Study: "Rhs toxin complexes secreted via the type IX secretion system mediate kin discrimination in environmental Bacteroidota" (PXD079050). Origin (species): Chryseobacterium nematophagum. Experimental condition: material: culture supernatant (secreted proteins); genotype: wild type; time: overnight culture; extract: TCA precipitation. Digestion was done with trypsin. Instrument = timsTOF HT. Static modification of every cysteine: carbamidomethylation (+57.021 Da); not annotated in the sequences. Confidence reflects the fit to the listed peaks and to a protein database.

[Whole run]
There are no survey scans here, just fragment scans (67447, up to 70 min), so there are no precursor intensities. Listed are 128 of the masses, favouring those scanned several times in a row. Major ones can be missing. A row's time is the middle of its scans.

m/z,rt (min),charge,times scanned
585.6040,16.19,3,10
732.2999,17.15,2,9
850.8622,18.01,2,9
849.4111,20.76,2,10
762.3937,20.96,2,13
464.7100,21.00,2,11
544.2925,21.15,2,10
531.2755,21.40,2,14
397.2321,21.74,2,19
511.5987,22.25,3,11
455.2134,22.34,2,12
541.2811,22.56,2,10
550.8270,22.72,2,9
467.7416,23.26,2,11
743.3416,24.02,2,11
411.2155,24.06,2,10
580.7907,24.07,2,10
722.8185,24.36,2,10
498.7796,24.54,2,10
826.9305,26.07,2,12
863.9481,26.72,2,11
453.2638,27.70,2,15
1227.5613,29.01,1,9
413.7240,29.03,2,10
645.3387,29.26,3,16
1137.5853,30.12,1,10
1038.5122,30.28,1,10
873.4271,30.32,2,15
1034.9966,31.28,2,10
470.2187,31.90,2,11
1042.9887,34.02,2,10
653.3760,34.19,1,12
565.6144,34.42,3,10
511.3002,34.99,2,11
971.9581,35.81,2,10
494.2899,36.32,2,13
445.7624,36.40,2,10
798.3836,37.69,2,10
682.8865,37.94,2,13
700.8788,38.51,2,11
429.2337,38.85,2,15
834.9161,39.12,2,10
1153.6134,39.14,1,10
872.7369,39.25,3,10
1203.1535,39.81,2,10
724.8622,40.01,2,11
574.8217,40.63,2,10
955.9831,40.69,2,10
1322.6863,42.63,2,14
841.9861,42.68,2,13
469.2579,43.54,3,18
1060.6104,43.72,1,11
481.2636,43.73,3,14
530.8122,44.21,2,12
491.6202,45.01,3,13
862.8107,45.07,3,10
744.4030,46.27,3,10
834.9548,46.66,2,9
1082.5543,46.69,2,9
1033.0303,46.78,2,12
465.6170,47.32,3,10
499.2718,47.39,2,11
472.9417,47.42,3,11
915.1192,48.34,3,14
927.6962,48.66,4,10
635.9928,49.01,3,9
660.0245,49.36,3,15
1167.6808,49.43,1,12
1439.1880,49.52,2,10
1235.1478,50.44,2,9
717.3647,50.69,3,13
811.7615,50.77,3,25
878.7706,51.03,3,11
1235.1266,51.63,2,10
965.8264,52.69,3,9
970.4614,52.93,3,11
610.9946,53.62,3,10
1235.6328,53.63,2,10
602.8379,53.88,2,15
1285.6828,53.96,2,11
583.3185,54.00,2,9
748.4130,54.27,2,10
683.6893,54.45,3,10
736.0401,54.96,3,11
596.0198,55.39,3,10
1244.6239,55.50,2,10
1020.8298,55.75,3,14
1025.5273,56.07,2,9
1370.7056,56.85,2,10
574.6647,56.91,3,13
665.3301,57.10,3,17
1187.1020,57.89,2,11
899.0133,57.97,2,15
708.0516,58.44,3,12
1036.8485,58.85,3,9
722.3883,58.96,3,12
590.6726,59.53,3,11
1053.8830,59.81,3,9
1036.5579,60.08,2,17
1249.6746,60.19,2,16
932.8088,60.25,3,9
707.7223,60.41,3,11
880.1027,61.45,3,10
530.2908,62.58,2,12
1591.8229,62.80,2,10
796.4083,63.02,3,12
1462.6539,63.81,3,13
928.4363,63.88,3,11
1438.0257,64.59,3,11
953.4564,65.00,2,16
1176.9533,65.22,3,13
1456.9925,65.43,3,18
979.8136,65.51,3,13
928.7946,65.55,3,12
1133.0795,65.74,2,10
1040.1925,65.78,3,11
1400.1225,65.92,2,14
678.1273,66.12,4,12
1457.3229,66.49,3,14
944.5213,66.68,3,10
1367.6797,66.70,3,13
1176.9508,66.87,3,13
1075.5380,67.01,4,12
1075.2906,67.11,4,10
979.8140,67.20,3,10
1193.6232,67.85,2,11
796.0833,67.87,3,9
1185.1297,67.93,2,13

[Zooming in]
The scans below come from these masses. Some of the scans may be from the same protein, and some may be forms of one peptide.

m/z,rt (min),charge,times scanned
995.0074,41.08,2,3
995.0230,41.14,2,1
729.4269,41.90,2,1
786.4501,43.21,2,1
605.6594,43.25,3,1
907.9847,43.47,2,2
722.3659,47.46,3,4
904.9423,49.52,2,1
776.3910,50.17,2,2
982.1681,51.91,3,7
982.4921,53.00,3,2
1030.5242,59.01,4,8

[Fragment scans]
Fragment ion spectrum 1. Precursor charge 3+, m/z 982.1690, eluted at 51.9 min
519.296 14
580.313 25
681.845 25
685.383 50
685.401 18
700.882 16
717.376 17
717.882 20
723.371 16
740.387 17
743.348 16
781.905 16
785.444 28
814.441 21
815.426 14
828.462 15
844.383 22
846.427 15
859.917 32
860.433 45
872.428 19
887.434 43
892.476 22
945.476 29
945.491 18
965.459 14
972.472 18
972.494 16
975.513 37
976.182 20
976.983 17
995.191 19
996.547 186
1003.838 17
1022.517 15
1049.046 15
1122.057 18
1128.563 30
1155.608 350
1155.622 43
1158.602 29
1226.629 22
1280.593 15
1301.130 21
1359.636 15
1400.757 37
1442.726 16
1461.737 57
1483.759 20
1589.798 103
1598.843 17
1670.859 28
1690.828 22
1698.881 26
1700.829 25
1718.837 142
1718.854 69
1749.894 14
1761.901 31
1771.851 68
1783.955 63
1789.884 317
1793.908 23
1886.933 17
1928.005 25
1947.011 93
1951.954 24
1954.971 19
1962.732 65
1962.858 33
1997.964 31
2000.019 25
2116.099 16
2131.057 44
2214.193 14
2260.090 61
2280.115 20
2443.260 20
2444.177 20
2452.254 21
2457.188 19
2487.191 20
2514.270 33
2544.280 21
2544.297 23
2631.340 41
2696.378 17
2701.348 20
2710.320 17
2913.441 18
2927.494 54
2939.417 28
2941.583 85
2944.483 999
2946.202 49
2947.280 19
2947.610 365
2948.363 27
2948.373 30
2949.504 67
Potential peptides:
- FPDAEGNIKNYIVQEAPIMEPELQAK: 98%
Assigned peaks:
- parent, 2944.48
- y10, 1155.61
- b16, 1789.88
- b15, 1718.84
- b14, 1589.80
- b16-H2O, 1771.85
- b20, 2260.09
- b13, 1461.74
- y6, 685.38
- b19, 2131.06
- y22, 2514.27
- b15^2, 859.92
- y8, 945.48
- b15-H2O, 1700.83
- b12^2, 681.85
- b18, 2000.02
- y11, 1226.63
- b8, 844.38
- y7, 814.44
- y13, 1483.76
- y17-H2O, 1954.97
- b20-NH3^2, 1122.06
- b9, 972.47
- b17, 1886.93
- b24-NH3, 2710.32
- IKNY internal, 519.30
- y19, 2214.19

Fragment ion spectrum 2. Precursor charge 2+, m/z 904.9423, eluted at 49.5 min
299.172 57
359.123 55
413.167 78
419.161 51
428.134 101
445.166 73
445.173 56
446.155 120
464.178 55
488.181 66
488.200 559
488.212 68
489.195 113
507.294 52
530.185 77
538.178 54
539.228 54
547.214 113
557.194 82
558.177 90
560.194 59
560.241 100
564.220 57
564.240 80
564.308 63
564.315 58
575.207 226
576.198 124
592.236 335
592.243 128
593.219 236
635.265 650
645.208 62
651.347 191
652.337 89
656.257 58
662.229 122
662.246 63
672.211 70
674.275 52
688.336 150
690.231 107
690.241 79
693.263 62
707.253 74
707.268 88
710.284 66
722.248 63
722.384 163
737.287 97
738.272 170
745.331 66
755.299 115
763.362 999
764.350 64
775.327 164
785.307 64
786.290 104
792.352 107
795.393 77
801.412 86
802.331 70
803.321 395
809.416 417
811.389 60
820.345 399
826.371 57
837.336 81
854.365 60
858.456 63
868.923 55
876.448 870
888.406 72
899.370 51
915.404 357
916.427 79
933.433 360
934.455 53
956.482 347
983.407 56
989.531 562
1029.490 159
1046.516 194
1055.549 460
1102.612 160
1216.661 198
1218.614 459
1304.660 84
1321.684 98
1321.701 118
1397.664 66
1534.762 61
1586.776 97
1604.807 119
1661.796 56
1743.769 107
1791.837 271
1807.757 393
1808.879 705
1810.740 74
Potential peptides:
- FSDNENLIIKFPDAEG: 99%
Assigned peaks:
- y7, 763.36
- y8, 876.45
- parent, 1808.88
- y6, 635.27
- y9, 989.53
- y5, 488.20
- b7, 820.35
- b7-NH3, 803.32
- b8, 933.43
- b5, 593.22
- b5-H2O, 575.21
- y11, 1216.66
- b9, 1046.52
- y10, 1102.61
- b9-NH3, 1029.49
- b5-NH3, 576.20
- SDNE internal, 446.16
- b14, 1604.81
- a7, 792.35
- b11, 1321.68
- b14-H2O, 1586.78
- b11-H2O^2, 652.34
- b6, 707.27
- b11-NH3, 1304.66
- b6-NH3, 690.24
- PDAE internal, 413.17
- b7-H2O, 802.33
- y15, 1661.80
- DNE internal, 359.12
- b4, 464.18

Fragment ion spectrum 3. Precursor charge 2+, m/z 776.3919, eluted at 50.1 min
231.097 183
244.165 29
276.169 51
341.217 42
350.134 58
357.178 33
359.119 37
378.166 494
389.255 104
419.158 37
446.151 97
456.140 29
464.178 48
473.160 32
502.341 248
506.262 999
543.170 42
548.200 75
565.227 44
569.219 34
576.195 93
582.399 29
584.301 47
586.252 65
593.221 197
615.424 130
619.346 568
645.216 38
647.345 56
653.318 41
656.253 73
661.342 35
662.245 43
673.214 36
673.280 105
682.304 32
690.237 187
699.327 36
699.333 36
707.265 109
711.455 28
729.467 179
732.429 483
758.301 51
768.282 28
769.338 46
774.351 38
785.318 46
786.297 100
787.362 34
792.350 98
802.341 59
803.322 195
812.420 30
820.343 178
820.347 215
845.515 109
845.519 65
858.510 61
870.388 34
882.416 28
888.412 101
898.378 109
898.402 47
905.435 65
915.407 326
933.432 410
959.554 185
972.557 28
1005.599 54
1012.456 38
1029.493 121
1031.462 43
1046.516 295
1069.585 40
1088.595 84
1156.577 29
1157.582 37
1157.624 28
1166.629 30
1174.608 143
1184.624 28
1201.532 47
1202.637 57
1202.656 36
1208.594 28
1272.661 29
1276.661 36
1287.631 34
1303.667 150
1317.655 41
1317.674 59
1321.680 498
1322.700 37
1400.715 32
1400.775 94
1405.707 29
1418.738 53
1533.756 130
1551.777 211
Compared with scan 2, the neutral mass is about 257.10 Da lighter. Recurring here: scan 2's b4, b5, b6, b7, b8, b9 and b11. Moved by the same mass: that scan's y5 to 231.10 (y2 here), y6 to 378.17 (y3 here), y7 to 506.26 (y4 here), y8 to 619.35 (y5 here), y9 to 732.43 (y6 here).
Potential peptides:
- FSDNENLIIKFPD: 99%
Assigned peaks:
- y4, 506.26
- y5, 619.35
- b11, 1321.68
- y3, 378.17
- y6, 732.43
- b8, 933.43
- b9, 1046.52
- IIKF internal, 502.34
- b7, 820.35
- parent, 1551.78
- b5, 593.22
- b7-NH3, 803.32
- b6-NH3, 690.24
- y8, 959.55
- y2, 231.10
- b11-H2O, 1303.67
- b10, 1174.61
- b9-NH3, 1029.49
- y7, 845.52
- b6, 707.27
- IKF internal, 389.26
- a7, 792.35
- SDNE internal, 446.15
- b5-NH3, 576.20
- y9, 1088.60
- a8, 905.44
- y11, 1317.67
- b7-H2O, 802.34
- b3, 350.13
- y10, 1202.64
- b12, 1418.74
- KF internal, 276.17
- b4, 464.18
- a5, 565.23
- NLI internal, 341.22
- DNE internal, 359.12
- b10-NH3, 1157.58
- b11^2, 661.34
- ENL internal, 357.18
- DNEN internal, 473.16
- b12-H2O, 1400.72
- y10-H2O, 1184.62

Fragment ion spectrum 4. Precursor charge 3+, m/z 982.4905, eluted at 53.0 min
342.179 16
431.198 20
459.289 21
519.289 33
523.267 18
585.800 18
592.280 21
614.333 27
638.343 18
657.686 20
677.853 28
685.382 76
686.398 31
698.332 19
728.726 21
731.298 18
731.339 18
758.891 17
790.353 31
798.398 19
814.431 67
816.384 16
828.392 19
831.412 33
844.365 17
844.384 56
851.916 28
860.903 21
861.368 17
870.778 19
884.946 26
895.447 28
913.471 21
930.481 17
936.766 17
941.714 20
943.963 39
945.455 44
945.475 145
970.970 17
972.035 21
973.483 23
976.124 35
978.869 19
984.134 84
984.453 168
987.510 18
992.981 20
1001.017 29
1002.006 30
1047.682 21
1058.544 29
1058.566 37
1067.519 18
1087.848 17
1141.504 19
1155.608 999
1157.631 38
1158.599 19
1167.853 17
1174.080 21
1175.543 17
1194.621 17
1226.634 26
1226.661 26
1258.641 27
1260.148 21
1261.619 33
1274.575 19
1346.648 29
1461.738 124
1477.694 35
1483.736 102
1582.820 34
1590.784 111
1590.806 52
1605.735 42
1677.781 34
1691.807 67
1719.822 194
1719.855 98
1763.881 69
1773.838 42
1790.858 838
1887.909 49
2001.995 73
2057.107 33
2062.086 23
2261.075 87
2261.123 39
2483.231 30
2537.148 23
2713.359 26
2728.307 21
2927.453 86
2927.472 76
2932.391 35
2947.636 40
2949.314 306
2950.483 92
Against scan 1, this peptide measures about 0.96 Da heavier. Shared peaks include scan 1's b8, y6, y7, y8, y10, y11 and y13. Moved by the same mass: that scan's b14 to 1590.78, b15 to 1719.82, b16 to 1790.86, b17 to 1887.91, b20 to 2261.08.
Potential peptides:
- FPDAEGNIKN(deam)YIVQEAPIMEPELQAK: 55%
- FPDAEGNIKNYIVQ(deam)EAPIMEPELQAK: 40%
Localization is not certain.
Assigned peaks (first sequence):
- y10, 1155.61
- b16, 1790.86
- b15, 1719.82
- y8, 945.48
- b14, 1590.78
- y13, 1483.74
- b20, 2261.08
- y6, 685.38
- y7, 814.43
- b8, 844.38
- b17, 1887.91
- b16-NH3, 1773.84
- y9, 1058.57
- y14, 1582.82
- b12-NH3, 1346.65
- b18^2, 1001.02
- b15-NH3^2, 851.92
- y11, 1226.63
- b24, 2728.31
- y4, 459.29
- b4, 431.20
- b7, 731.30
- y17^2, 987.51
- a8, 816.38

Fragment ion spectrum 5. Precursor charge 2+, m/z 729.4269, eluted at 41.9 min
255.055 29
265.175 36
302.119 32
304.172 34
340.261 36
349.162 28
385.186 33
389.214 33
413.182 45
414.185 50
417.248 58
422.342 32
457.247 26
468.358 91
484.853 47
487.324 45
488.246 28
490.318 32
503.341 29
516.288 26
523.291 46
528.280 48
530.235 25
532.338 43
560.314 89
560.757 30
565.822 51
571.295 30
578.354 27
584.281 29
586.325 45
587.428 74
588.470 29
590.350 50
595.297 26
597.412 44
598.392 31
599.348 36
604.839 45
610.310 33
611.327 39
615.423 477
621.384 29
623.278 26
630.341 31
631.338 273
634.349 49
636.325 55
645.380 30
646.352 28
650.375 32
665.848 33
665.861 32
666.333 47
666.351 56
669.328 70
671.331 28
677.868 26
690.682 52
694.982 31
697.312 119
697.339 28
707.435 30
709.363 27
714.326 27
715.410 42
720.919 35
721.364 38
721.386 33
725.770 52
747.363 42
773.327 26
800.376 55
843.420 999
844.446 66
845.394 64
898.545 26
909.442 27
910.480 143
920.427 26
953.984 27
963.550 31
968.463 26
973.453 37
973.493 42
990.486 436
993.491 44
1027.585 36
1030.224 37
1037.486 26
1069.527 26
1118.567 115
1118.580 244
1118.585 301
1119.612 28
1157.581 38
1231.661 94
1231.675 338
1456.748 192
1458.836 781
Potential peptides:
- LIIKFPDAEGNIK: 99%
Assigned peaks:
- y8, 843.42
- b5, 615.42
- y9, 990.49
- y11, 1231.68
- y10, 1118.59
- y6, 631.34
- b4, 468.36
- y5, 560.31
- a5, 587.43
- b5-H2O, 597.41
- y9-NH3, 973.45
- b9, 1027.59
- b3, 340.26
- parent-NH3^2, 720.92
- b5-NH3, 598.39
- b8, 898.55

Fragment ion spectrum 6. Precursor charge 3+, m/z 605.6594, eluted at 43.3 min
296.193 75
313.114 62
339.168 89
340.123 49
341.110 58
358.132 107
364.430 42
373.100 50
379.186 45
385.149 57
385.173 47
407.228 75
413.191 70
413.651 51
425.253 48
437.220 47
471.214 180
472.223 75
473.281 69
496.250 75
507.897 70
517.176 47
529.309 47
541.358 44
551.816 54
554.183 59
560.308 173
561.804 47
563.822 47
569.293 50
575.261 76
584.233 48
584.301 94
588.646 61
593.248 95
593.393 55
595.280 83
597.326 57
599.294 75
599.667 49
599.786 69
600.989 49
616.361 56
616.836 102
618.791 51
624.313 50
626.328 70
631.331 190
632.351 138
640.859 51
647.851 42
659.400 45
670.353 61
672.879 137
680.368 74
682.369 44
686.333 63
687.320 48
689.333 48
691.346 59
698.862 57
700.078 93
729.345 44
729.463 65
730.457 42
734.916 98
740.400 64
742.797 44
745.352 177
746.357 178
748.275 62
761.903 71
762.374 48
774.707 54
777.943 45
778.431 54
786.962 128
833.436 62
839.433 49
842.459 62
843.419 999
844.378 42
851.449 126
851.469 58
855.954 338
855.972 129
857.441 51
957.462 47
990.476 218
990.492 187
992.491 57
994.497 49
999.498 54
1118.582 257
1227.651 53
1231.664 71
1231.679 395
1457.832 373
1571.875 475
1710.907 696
Relative to scan 5, the neutral mass is about 357.12 Da heavier. The peaks in common include scan 5's y5, y6, y8, y9, y10 and y11.
Potential peptides:
- NENLIIKFPDAEGNIK: 99%
Assigned peaks:
- y8, 843.42
- y14, 1571.88
- y13, 1457.83
- y10, 1118.58
- y6, 631.33
- y9, 990.49
- b4, 471.21
- y7, 746.36
- y5, 560.31
- y12^2, 672.88
- b3, 358.13
- b5, 584.30
- b6-NH3, 680.37
- y11, 1231.66
- y15-NH3^2, 842.46
- b3-NH3, 341.11
- b3-H2O, 340.12
- PDAEGN internal, 584.23
- y7-NH3, 729.35

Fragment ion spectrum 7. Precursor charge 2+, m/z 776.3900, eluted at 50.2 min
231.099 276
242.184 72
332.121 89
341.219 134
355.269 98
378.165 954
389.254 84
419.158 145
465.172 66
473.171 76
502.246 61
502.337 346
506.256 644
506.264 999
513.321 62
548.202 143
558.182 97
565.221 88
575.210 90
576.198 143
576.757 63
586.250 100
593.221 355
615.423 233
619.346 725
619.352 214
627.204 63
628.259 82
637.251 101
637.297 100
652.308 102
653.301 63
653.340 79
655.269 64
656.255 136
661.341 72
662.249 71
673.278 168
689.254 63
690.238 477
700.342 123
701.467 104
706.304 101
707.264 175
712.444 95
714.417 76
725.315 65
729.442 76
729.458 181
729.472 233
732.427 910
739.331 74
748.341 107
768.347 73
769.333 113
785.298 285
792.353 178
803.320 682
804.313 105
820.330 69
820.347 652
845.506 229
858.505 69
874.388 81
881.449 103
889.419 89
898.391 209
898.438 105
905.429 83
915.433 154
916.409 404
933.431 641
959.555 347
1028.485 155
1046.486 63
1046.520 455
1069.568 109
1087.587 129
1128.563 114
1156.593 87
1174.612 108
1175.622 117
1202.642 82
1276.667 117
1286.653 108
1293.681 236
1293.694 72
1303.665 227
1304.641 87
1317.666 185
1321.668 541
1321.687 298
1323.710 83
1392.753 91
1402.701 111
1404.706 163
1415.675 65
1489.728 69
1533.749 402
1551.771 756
The same precursor as scan 3 and at about the same time. Shared peaks include scan 3's y3, y4, y5, y6, y7, y8, y10 and y11.
Potential peptides:
- FSDNENLIIKFPD: 99%
Assigned peaks:
- y4, 506.26
- y3, 378.17
- y6, 732.43
- parent, 1551.77
- y5, 619.35
- b7-NH3, 803.32
- b7, 820.35
- b8, 933.43
- b6-NH3, 690.24
- b9, 1046.52
- b8-NH3, 916.41
- b5, 593.22
- y8, 959.56
- IIKF internal, 502.34
- b11, 1321.69
- y2, 231.10
- a11, 1293.68
- y7, 845.51
- b11-H2O, 1303.67
- y11, 1317.67
- a7, 792.35
- b6, 707.26
- y12, 1404.71
- b8-H2O, 915.43
- b5-NH3, 576.20
- NLI internal, 341.22
- b10 13C, 1175.62
- b10, 1174.61
- IIK internal, 355.27
- b5-H2O, 575.21
- b3-H2O, 332.12
- b10-H2O, 1156.59
- b11-NH3, 1304.64
- IKF internal, 389.25
- y10, 1202.64
- y6-H2O, 714.42
- IK internal, 242.18
- b11^2, 661.34
- b6-H2O, 689.25

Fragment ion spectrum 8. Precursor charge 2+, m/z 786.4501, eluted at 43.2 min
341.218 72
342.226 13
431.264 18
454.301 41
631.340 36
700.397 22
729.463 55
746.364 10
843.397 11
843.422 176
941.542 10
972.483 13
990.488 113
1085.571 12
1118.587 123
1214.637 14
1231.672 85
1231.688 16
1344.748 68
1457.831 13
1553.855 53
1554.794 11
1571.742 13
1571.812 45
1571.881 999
Against scan 5, the neutral mass is about 114.05 Da heavier. The peaks in common include that scan's y6, y8, y9, y10 and y11. Shifted by that mass: that scan's b3 to 454.30 (b4 here), b5 to 729.46 (b6 here).
Potential peptides:
- NLIIKFPDAEGNIK: 99%
Assigned peaks:
- parent, 1571.88
- y8, 843.42
- y10, 1118.59
- y9, 990.49
- y11, 1231.67
- b3, 341.22
- y12, 1344.75
- b6, 729.46
- b4, 454.30
- y6, 631.34
- y4, 431.26
- y11-NH3, 1214.64
- y13, 1457.83
- y9-H2O, 972.48
- y7, 746.36
- b8, 941.54

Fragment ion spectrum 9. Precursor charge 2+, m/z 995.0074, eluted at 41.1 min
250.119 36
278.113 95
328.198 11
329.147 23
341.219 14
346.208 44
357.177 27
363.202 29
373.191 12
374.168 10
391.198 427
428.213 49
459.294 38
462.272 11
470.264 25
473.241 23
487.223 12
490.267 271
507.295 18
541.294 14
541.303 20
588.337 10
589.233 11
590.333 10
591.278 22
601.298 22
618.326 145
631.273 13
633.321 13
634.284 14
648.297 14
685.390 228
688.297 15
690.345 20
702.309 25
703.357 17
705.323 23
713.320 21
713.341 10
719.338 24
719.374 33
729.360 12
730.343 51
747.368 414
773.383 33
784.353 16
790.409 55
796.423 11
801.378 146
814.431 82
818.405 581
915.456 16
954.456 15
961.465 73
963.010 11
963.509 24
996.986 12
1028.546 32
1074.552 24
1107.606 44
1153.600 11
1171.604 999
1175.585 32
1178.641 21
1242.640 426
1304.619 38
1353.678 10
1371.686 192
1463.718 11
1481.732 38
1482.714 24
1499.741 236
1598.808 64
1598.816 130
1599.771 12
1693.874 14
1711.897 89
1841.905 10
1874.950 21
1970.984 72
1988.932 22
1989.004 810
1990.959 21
Against scan 1, this peptide measures about 955.48 Da lighter. Shared peaks include scan 1's y6 and y7. Shifted by that mass: scan 1's b19 to 1175.59 (b10 here), b20 to 1304.62 (b11 here).
Potential peptides:
- NYIVQEAPIM(ox)EPELQAK: 99%
Assigned peaks:
- y10, 1171.60
- parent, 1989.00
- b7, 818.41
- b3, 391.20
- y11, 1242.64
- b6, 747.37
- b4, 490.27
- y13, 1499.74
- y6, 685.39
- y12, 1371.69
- b7-NH3, 801.38
- b5, 618.33
- b2, 278.11
- y15, 1711.90
- y7, 814.43
- y8, 961.47
- y14, 1598.81
- a7, 790.41
- b6-NH3, 730.34
- VQEA internal, 428.21
- y10-CH4SO, 1107.61
- y3, 346.21
- y4, 459.29
- y13-H2O, 1481.73
- b11, 1304.62
- a2, 250.12
- a6, 719.37
- b10, 1175.59
- b9, 1028.55
- a3, 363.20
- VQE internal, 357.18
- IVQE internal, 470.26
- y13-NH3, 1482.71
- y9, 1074.55
- QEA internal, 329.15
- b4-NH3, 473.24
- b5-NH3, 601.30
- y11-CH4SO, 1178.64
- PIM(ox)EPE internal, 713.32
- y16, 1874.95
- b8, 915.46
- y15-H2O, 1693.87
- IVQ internal, 341.22
- PIM(ox)E internal, 487.22
- b3-H2O, 373.19
- b6-H2O, 729.36
- y10-H2O, 1153.60
- y7-H2O, 796.42
- a4, 462.27
- y3-H2O, 328.20
- parent-CH4SO^2, 963.01
- y5, 588.34
- y12-H2O, 1353.68
- b3-NH3, 374.17
- a5, 590.33

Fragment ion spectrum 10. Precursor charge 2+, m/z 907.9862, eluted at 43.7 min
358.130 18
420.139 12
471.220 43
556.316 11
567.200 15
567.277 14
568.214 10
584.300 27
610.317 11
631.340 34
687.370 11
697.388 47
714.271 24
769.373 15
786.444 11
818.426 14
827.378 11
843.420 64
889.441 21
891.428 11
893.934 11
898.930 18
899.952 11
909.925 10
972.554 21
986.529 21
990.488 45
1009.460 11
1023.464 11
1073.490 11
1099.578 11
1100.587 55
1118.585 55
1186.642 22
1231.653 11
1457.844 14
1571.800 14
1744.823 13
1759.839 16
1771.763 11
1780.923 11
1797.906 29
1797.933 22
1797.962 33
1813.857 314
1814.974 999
The same neutral mass as scan 6, at another charge and at about the same time. Shared peaks include scan 6's b4, b5, y6, y8, y9, y10 and y13.
Potential peptides:
- NENLIIKFPDAEGNIK: 99%
Assigned peaks:
- parent, 1814.97
- y8, 843.42
- y10, 1118.59
- b6, 697.39
- y9, 990.49
- b4, 471.22
- y6, 631.34
- b5, 584.30
- b8, 972.55
- b5-NH3, 567.28
- y13, 1457.84
- y14^2, 786.44

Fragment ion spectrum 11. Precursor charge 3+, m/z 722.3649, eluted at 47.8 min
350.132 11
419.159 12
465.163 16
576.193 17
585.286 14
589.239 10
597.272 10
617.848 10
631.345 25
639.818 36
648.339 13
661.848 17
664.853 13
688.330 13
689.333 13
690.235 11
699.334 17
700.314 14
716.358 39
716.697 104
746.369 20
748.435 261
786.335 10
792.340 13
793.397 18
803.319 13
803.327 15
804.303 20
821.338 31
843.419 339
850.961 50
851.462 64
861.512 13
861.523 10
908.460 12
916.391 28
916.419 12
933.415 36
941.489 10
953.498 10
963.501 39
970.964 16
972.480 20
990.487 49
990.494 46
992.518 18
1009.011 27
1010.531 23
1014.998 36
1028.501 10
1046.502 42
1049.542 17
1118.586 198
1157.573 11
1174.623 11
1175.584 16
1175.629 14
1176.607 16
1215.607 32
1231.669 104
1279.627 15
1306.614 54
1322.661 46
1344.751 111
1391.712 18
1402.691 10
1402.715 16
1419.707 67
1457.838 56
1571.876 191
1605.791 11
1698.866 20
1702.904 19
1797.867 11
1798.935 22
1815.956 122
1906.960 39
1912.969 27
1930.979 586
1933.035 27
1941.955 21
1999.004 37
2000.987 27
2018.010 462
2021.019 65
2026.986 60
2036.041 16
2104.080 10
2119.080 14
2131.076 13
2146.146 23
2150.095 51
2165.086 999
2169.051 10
Against scan 10, this peptide measures about 350.12 Da heavier. Shared peaks include that scan's y6, y8, y9, y10 and y13. Shifted by that mass: scan 10's b4 to 821.34 (b7 here), b8 to 1322.66 (b11 here).
Potential peptides:
- FSDN(deam)ENLIIKFPDAEGNIK: 95%
Assigned peaks:
- parent, 2165.09
- y17, 1930.98
- y18, 2018.01
- y8, 843.42
- y10, 1118.59
- y14, 1571.88
- y16, 1815.96
- y12, 1344.75
- parent-NH3^3, 716.70
- y11, 1231.67
- b12, 1419.71
- y15^2 13C, 851.46
- y13, 1457.84
- y15^2, 850.96
- y9, 990.49
- b11, 1322.66
- parent-H2O^3, 716.36
- b7, 821.34
- b8-H2O, 916.39
- b18-H2O, 2000.99
- y17-H2O, 1912.97
- y6, 631.35
- y16-NH3, 1798.94
- b7-NH3, 804.30
- y7, 746.37
- y9-H2O, 972.48
- a12, 1391.71
- b5-H2O, 576.19
- b4, 465.16
- b10, 1175.58
- b7-H2O, 803.32
- b3, 350.13
- b14, 1605.79
- b10-H2O, 1157.57
- b6-H2O, 690.24
- b12-NH3, 1402.69

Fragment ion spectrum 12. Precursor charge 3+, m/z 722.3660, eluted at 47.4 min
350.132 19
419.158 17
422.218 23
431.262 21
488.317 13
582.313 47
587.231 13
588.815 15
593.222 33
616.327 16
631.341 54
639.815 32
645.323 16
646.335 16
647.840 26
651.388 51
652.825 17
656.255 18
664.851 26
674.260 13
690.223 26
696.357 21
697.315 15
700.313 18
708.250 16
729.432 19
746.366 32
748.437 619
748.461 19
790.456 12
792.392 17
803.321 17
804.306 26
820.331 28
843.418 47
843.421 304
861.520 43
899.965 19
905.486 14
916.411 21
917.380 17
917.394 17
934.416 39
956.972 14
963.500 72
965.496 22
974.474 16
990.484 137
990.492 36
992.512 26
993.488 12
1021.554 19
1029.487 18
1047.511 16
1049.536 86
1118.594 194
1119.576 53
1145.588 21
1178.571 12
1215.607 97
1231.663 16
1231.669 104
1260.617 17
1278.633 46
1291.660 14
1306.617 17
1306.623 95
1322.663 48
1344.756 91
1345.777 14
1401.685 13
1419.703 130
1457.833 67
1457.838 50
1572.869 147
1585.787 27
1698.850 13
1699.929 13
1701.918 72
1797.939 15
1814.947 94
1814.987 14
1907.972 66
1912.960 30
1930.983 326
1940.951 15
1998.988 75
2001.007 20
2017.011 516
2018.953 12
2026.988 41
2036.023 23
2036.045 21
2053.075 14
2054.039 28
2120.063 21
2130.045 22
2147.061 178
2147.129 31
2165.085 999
The same precursor as scan 11 and at about the same time. A modification may sit on another residue here, which would move the fragments between the two sites. Recurring here: scan 11's y7, y8, y9, y10, y11, y12, y13 and y17.
Potential peptides:
- FSDNEN(deam)LIIKFPDAEGNIK: 98%
Assigned peaks:
- parent, 2165.09
- y17, 1930.98
- y8, 843.42
- y10, 1118.59
- y14, 1572.87
- b12, 1419.70
- y11, 1231.67
- y12, 1344.76
- y15, 1701.92
- y6, 631.34
- y13, 1457.84
- b11, 1322.66
- b8, 934.42
- y9, 990.49
- b5, 593.22
- y7, 746.37
- y17-H2O, 1912.96
- b7-NH3, 804.31
- y8^2, 422.22
- b8-H2O, 916.41
- y4, 431.26
- y18-NH3, 2001.01
- y13^2, 729.43
- y16-NH3^2, 899.97
- b3, 350.13
- b9-H2O, 1029.49
- b8-NH3, 917.39
- b11-H2O^2, 652.83
- b7-H2O, 803.32
- b6, 708.25
- b9, 1047.51
- y16-H2O, 1797.94
- b18, 2018.95

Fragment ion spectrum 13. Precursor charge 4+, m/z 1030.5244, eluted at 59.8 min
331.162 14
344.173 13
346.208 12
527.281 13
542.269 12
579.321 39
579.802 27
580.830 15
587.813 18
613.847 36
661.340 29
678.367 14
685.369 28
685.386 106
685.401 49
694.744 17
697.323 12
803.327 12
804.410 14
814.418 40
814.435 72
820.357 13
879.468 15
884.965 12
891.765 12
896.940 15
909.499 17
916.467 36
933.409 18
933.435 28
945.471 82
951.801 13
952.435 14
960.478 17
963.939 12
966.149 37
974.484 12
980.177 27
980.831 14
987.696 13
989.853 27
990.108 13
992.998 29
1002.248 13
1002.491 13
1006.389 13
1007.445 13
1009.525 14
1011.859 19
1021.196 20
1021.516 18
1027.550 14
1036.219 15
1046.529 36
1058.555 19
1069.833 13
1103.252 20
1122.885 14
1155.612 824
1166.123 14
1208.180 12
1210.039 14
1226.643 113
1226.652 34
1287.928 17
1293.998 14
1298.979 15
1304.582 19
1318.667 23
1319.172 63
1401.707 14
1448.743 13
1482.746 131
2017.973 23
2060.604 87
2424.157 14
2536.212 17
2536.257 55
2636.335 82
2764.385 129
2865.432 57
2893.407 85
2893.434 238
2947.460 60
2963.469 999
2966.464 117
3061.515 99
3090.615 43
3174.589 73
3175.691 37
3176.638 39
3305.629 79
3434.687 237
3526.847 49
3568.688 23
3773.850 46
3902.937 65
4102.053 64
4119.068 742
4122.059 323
Compared with scan 1, this peptide measures about 1174.58 Da heavier. The peaks in common include scan 1's y6, y7, y8, y10 and y11. Moved by the same mass: scan 1's b13 to 2636.34 (b23 here), b14 to 2764.39 (b24 here), b15 to 2893.43 (b25 here), b17 to 3061.52 (b27 here), b18 to 3174.59 (b28 here).
Potential peptides:
- FSDNENLIIKFPDAEGNIKN(deam)YIVQEAPIMEPELQAK: 60%
- FSDNENLIIKFPDAEGN(deam)IKNYIVQEAPIMEPELQAK: 20%
Localization is not certain.
Assigned peaks (first sequence):
- y10, 1155.61
- parent, 4119.07
- b25, 2893.43
- b30, 3434.69
- b26^2, 1482.75
- b24, 2764.39
- y11, 1226.64
- y6, 685.39
- b27, 3061.52
- y8, 945.47
- b23, 2636.34
- b29, 3305.63
- b28, 3174.59
- y7, 814.44
- b23^2 13C, 1319.17
- b26-NH3, 2947.46
- a25, 2865.43
- y31, 3526.85
- b33, 3773.85
- b9, 1046.53
- b11^2, 661.34
- b8, 933.44
- b23^2, 1318.67
- b18, 2017.97
- b27^3, 1021.20
- y9, 1058.56
- b10^2, 587.81
- b12-NH3, 1401.71
- b21, 2424.16
- b7, 820.36
- PIMEPE internal, 697.32
- y3, 346.21
- b7-NH3, 803.33

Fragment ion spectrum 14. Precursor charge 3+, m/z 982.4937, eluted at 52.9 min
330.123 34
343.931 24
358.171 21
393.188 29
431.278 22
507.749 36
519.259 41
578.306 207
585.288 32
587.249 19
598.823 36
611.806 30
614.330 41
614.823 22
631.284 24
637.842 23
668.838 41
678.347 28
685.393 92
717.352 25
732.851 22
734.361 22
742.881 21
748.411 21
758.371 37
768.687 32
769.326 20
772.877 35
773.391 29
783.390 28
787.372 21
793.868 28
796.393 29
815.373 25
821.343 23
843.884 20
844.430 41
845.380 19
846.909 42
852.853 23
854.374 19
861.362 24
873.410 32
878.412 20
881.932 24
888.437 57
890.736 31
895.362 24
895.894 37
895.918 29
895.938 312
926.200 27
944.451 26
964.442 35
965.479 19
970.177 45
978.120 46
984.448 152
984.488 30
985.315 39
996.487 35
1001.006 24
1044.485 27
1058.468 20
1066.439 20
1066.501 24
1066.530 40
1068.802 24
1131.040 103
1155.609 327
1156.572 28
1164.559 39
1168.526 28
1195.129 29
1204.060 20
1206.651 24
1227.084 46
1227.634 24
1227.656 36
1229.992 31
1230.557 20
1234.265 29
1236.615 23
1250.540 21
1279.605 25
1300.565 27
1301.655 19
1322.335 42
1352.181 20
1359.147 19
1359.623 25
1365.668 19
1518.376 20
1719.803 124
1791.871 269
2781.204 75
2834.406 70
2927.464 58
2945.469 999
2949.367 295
Potential peptides: unassigned

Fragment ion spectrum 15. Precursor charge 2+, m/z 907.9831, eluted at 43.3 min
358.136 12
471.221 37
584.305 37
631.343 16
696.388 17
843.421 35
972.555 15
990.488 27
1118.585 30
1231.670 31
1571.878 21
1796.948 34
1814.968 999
The same neutral mass as scan 6, in a different charge state and at about the same time. Shared peaks include scan 6's b4, b5, y6, y8, y9, y10, y11 and y14.
Potential peptides:
- NENLIIKFPDAEGNIK: 99%
Assigned peaks:
- parent, 1814.97
- b5, 584.31
- b4, 471.22
- y8, 843.42
- y11, 1231.67
- y10, 1118.59
- y9, 990.49
- y14, 1571.88
- y6, 631.34
- b8, 972.56
- b3, 358.14

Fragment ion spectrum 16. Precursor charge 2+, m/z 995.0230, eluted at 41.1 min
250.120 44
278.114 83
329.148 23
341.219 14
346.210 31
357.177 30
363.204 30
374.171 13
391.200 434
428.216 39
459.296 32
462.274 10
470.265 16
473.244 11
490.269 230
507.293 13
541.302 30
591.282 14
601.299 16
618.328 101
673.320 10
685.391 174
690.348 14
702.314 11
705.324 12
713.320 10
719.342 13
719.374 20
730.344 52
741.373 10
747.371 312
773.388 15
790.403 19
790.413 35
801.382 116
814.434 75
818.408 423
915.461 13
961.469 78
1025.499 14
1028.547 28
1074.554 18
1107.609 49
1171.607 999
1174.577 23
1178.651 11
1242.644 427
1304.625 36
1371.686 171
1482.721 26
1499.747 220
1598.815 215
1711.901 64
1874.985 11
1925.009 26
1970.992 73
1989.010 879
The same precursor as scan 9 and at about the same time. Shared peaks include scan 9's y8, y9, y10, y11, y12, y13, y14 and y15.
Potential peptides:
- NYIVQEAPIM(ox)EPELQAK: 90%
Assigned peaks:
- y10, 1171.61
- parent, 1989.01
- b3, 391.20
- y11, 1242.64
- b7, 818.41
- b6, 747.37
- b4, 490.27
- y13, 1499.75
- y14, 1598.82
- y6, 685.39
- y12, 1371.69
- b7-NH3, 801.38
- b5, 618.33
- b2, 278.11
- y8, 961.47
- y7, 814.43
- y15, 1711.90
- b6-NH3, 730.34
- y10-CH4SO, 1107.61
- a2, 250.12
- VQEA internal, 428.22
- b11, 1304.63
- a7, 790.41
- y4, 459.30
- y3, 346.21
- VQE internal, 357.18
- a3, 363.20
- b9, 1028.55
- y13-NH3, 1482.72
- QEA internal, 329.15
- a6, 719.37
- y9, 1074.55
- b5-NH3, 601.30
- IVQE internal, 470.27
- IVQ internal, 341.22
- b3-NH3, 374.17
- b8, 915.46
- y11-CH4SO, 1178.65
- b4-NH3, 473.24
- y13-H2O^2, 741.37
- PIM(ox)EPE internal, 713.32
- a4, 462.27

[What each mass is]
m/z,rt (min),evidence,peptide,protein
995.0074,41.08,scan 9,NYIVQEAPIM(ox)EPELQAK,T9SS C-terminal target domain-containing protein (A0A3M7L8S5)
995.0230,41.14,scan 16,NYIVQEAPIM(ox)EPELQAK,T9SS C-terminal target domain-containing protein (A0A3M7L8S5)
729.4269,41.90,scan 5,LIIKFPDAEGNIK,T9SS C-terminal target domain-containing protein (A0A3M7L8S5)
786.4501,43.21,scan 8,NLIIKFPDAEGNIK,T9SS C-terminal target domain-containing protein (A0A3M7L8S5)
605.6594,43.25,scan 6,NENLIIKFPDAEGNIK,T9SS C-terminal target domain-containing protein (A0A3M7L8S5)
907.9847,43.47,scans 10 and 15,NENLIIKFPDAEGNIK,T9SS C-terminal target domain-containing protein (A0A3M7L8S5)
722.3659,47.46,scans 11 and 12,FSDNEN(deam)LIIKFPDAEGNIK,T9SS C-terminal target domain-containing protein (A0A3M7L8S5)
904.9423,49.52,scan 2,FSDNENLIIKFPDAEG,T9SS C-terminal target domain-containing protein (A0A3M7L8S5)
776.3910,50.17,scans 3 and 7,FSDNENLIIKFPD,T9SS C-terminal target domain-containing protein (A0A3M7L8S5)
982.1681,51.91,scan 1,FPDAEGNIKNYIVQEAPIMEPELQAK,T9SS C-terminal target domain-containing protein (A0A3M7L8S5)
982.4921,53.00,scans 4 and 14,FPDAEGNIKN(deam)YIVQEAPIMEPELQAK (site uncertain),T9SS C-terminal target domain-containing protein (A0A3M7L8S5)
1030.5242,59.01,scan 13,FSDNENLIIKFPDAEGNIKN(deam)YIVQEAPIMEPELQAK (uncertain),"T9SS C-terminal target domain-containing protein (A0A3M7L8S5), if the peptide is right"

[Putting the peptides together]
- Scans 1, 2, 3, 4, 5, 6, 7, 8, 9, 10, 11, 12, 15 and 16: 8 peptides of T9SS C-terminal target domain-containing protein (D1632_16740, A0A3M7L8S5). These scans cover residues 68-103 of its 732 residues. Scan 13 may belong here too.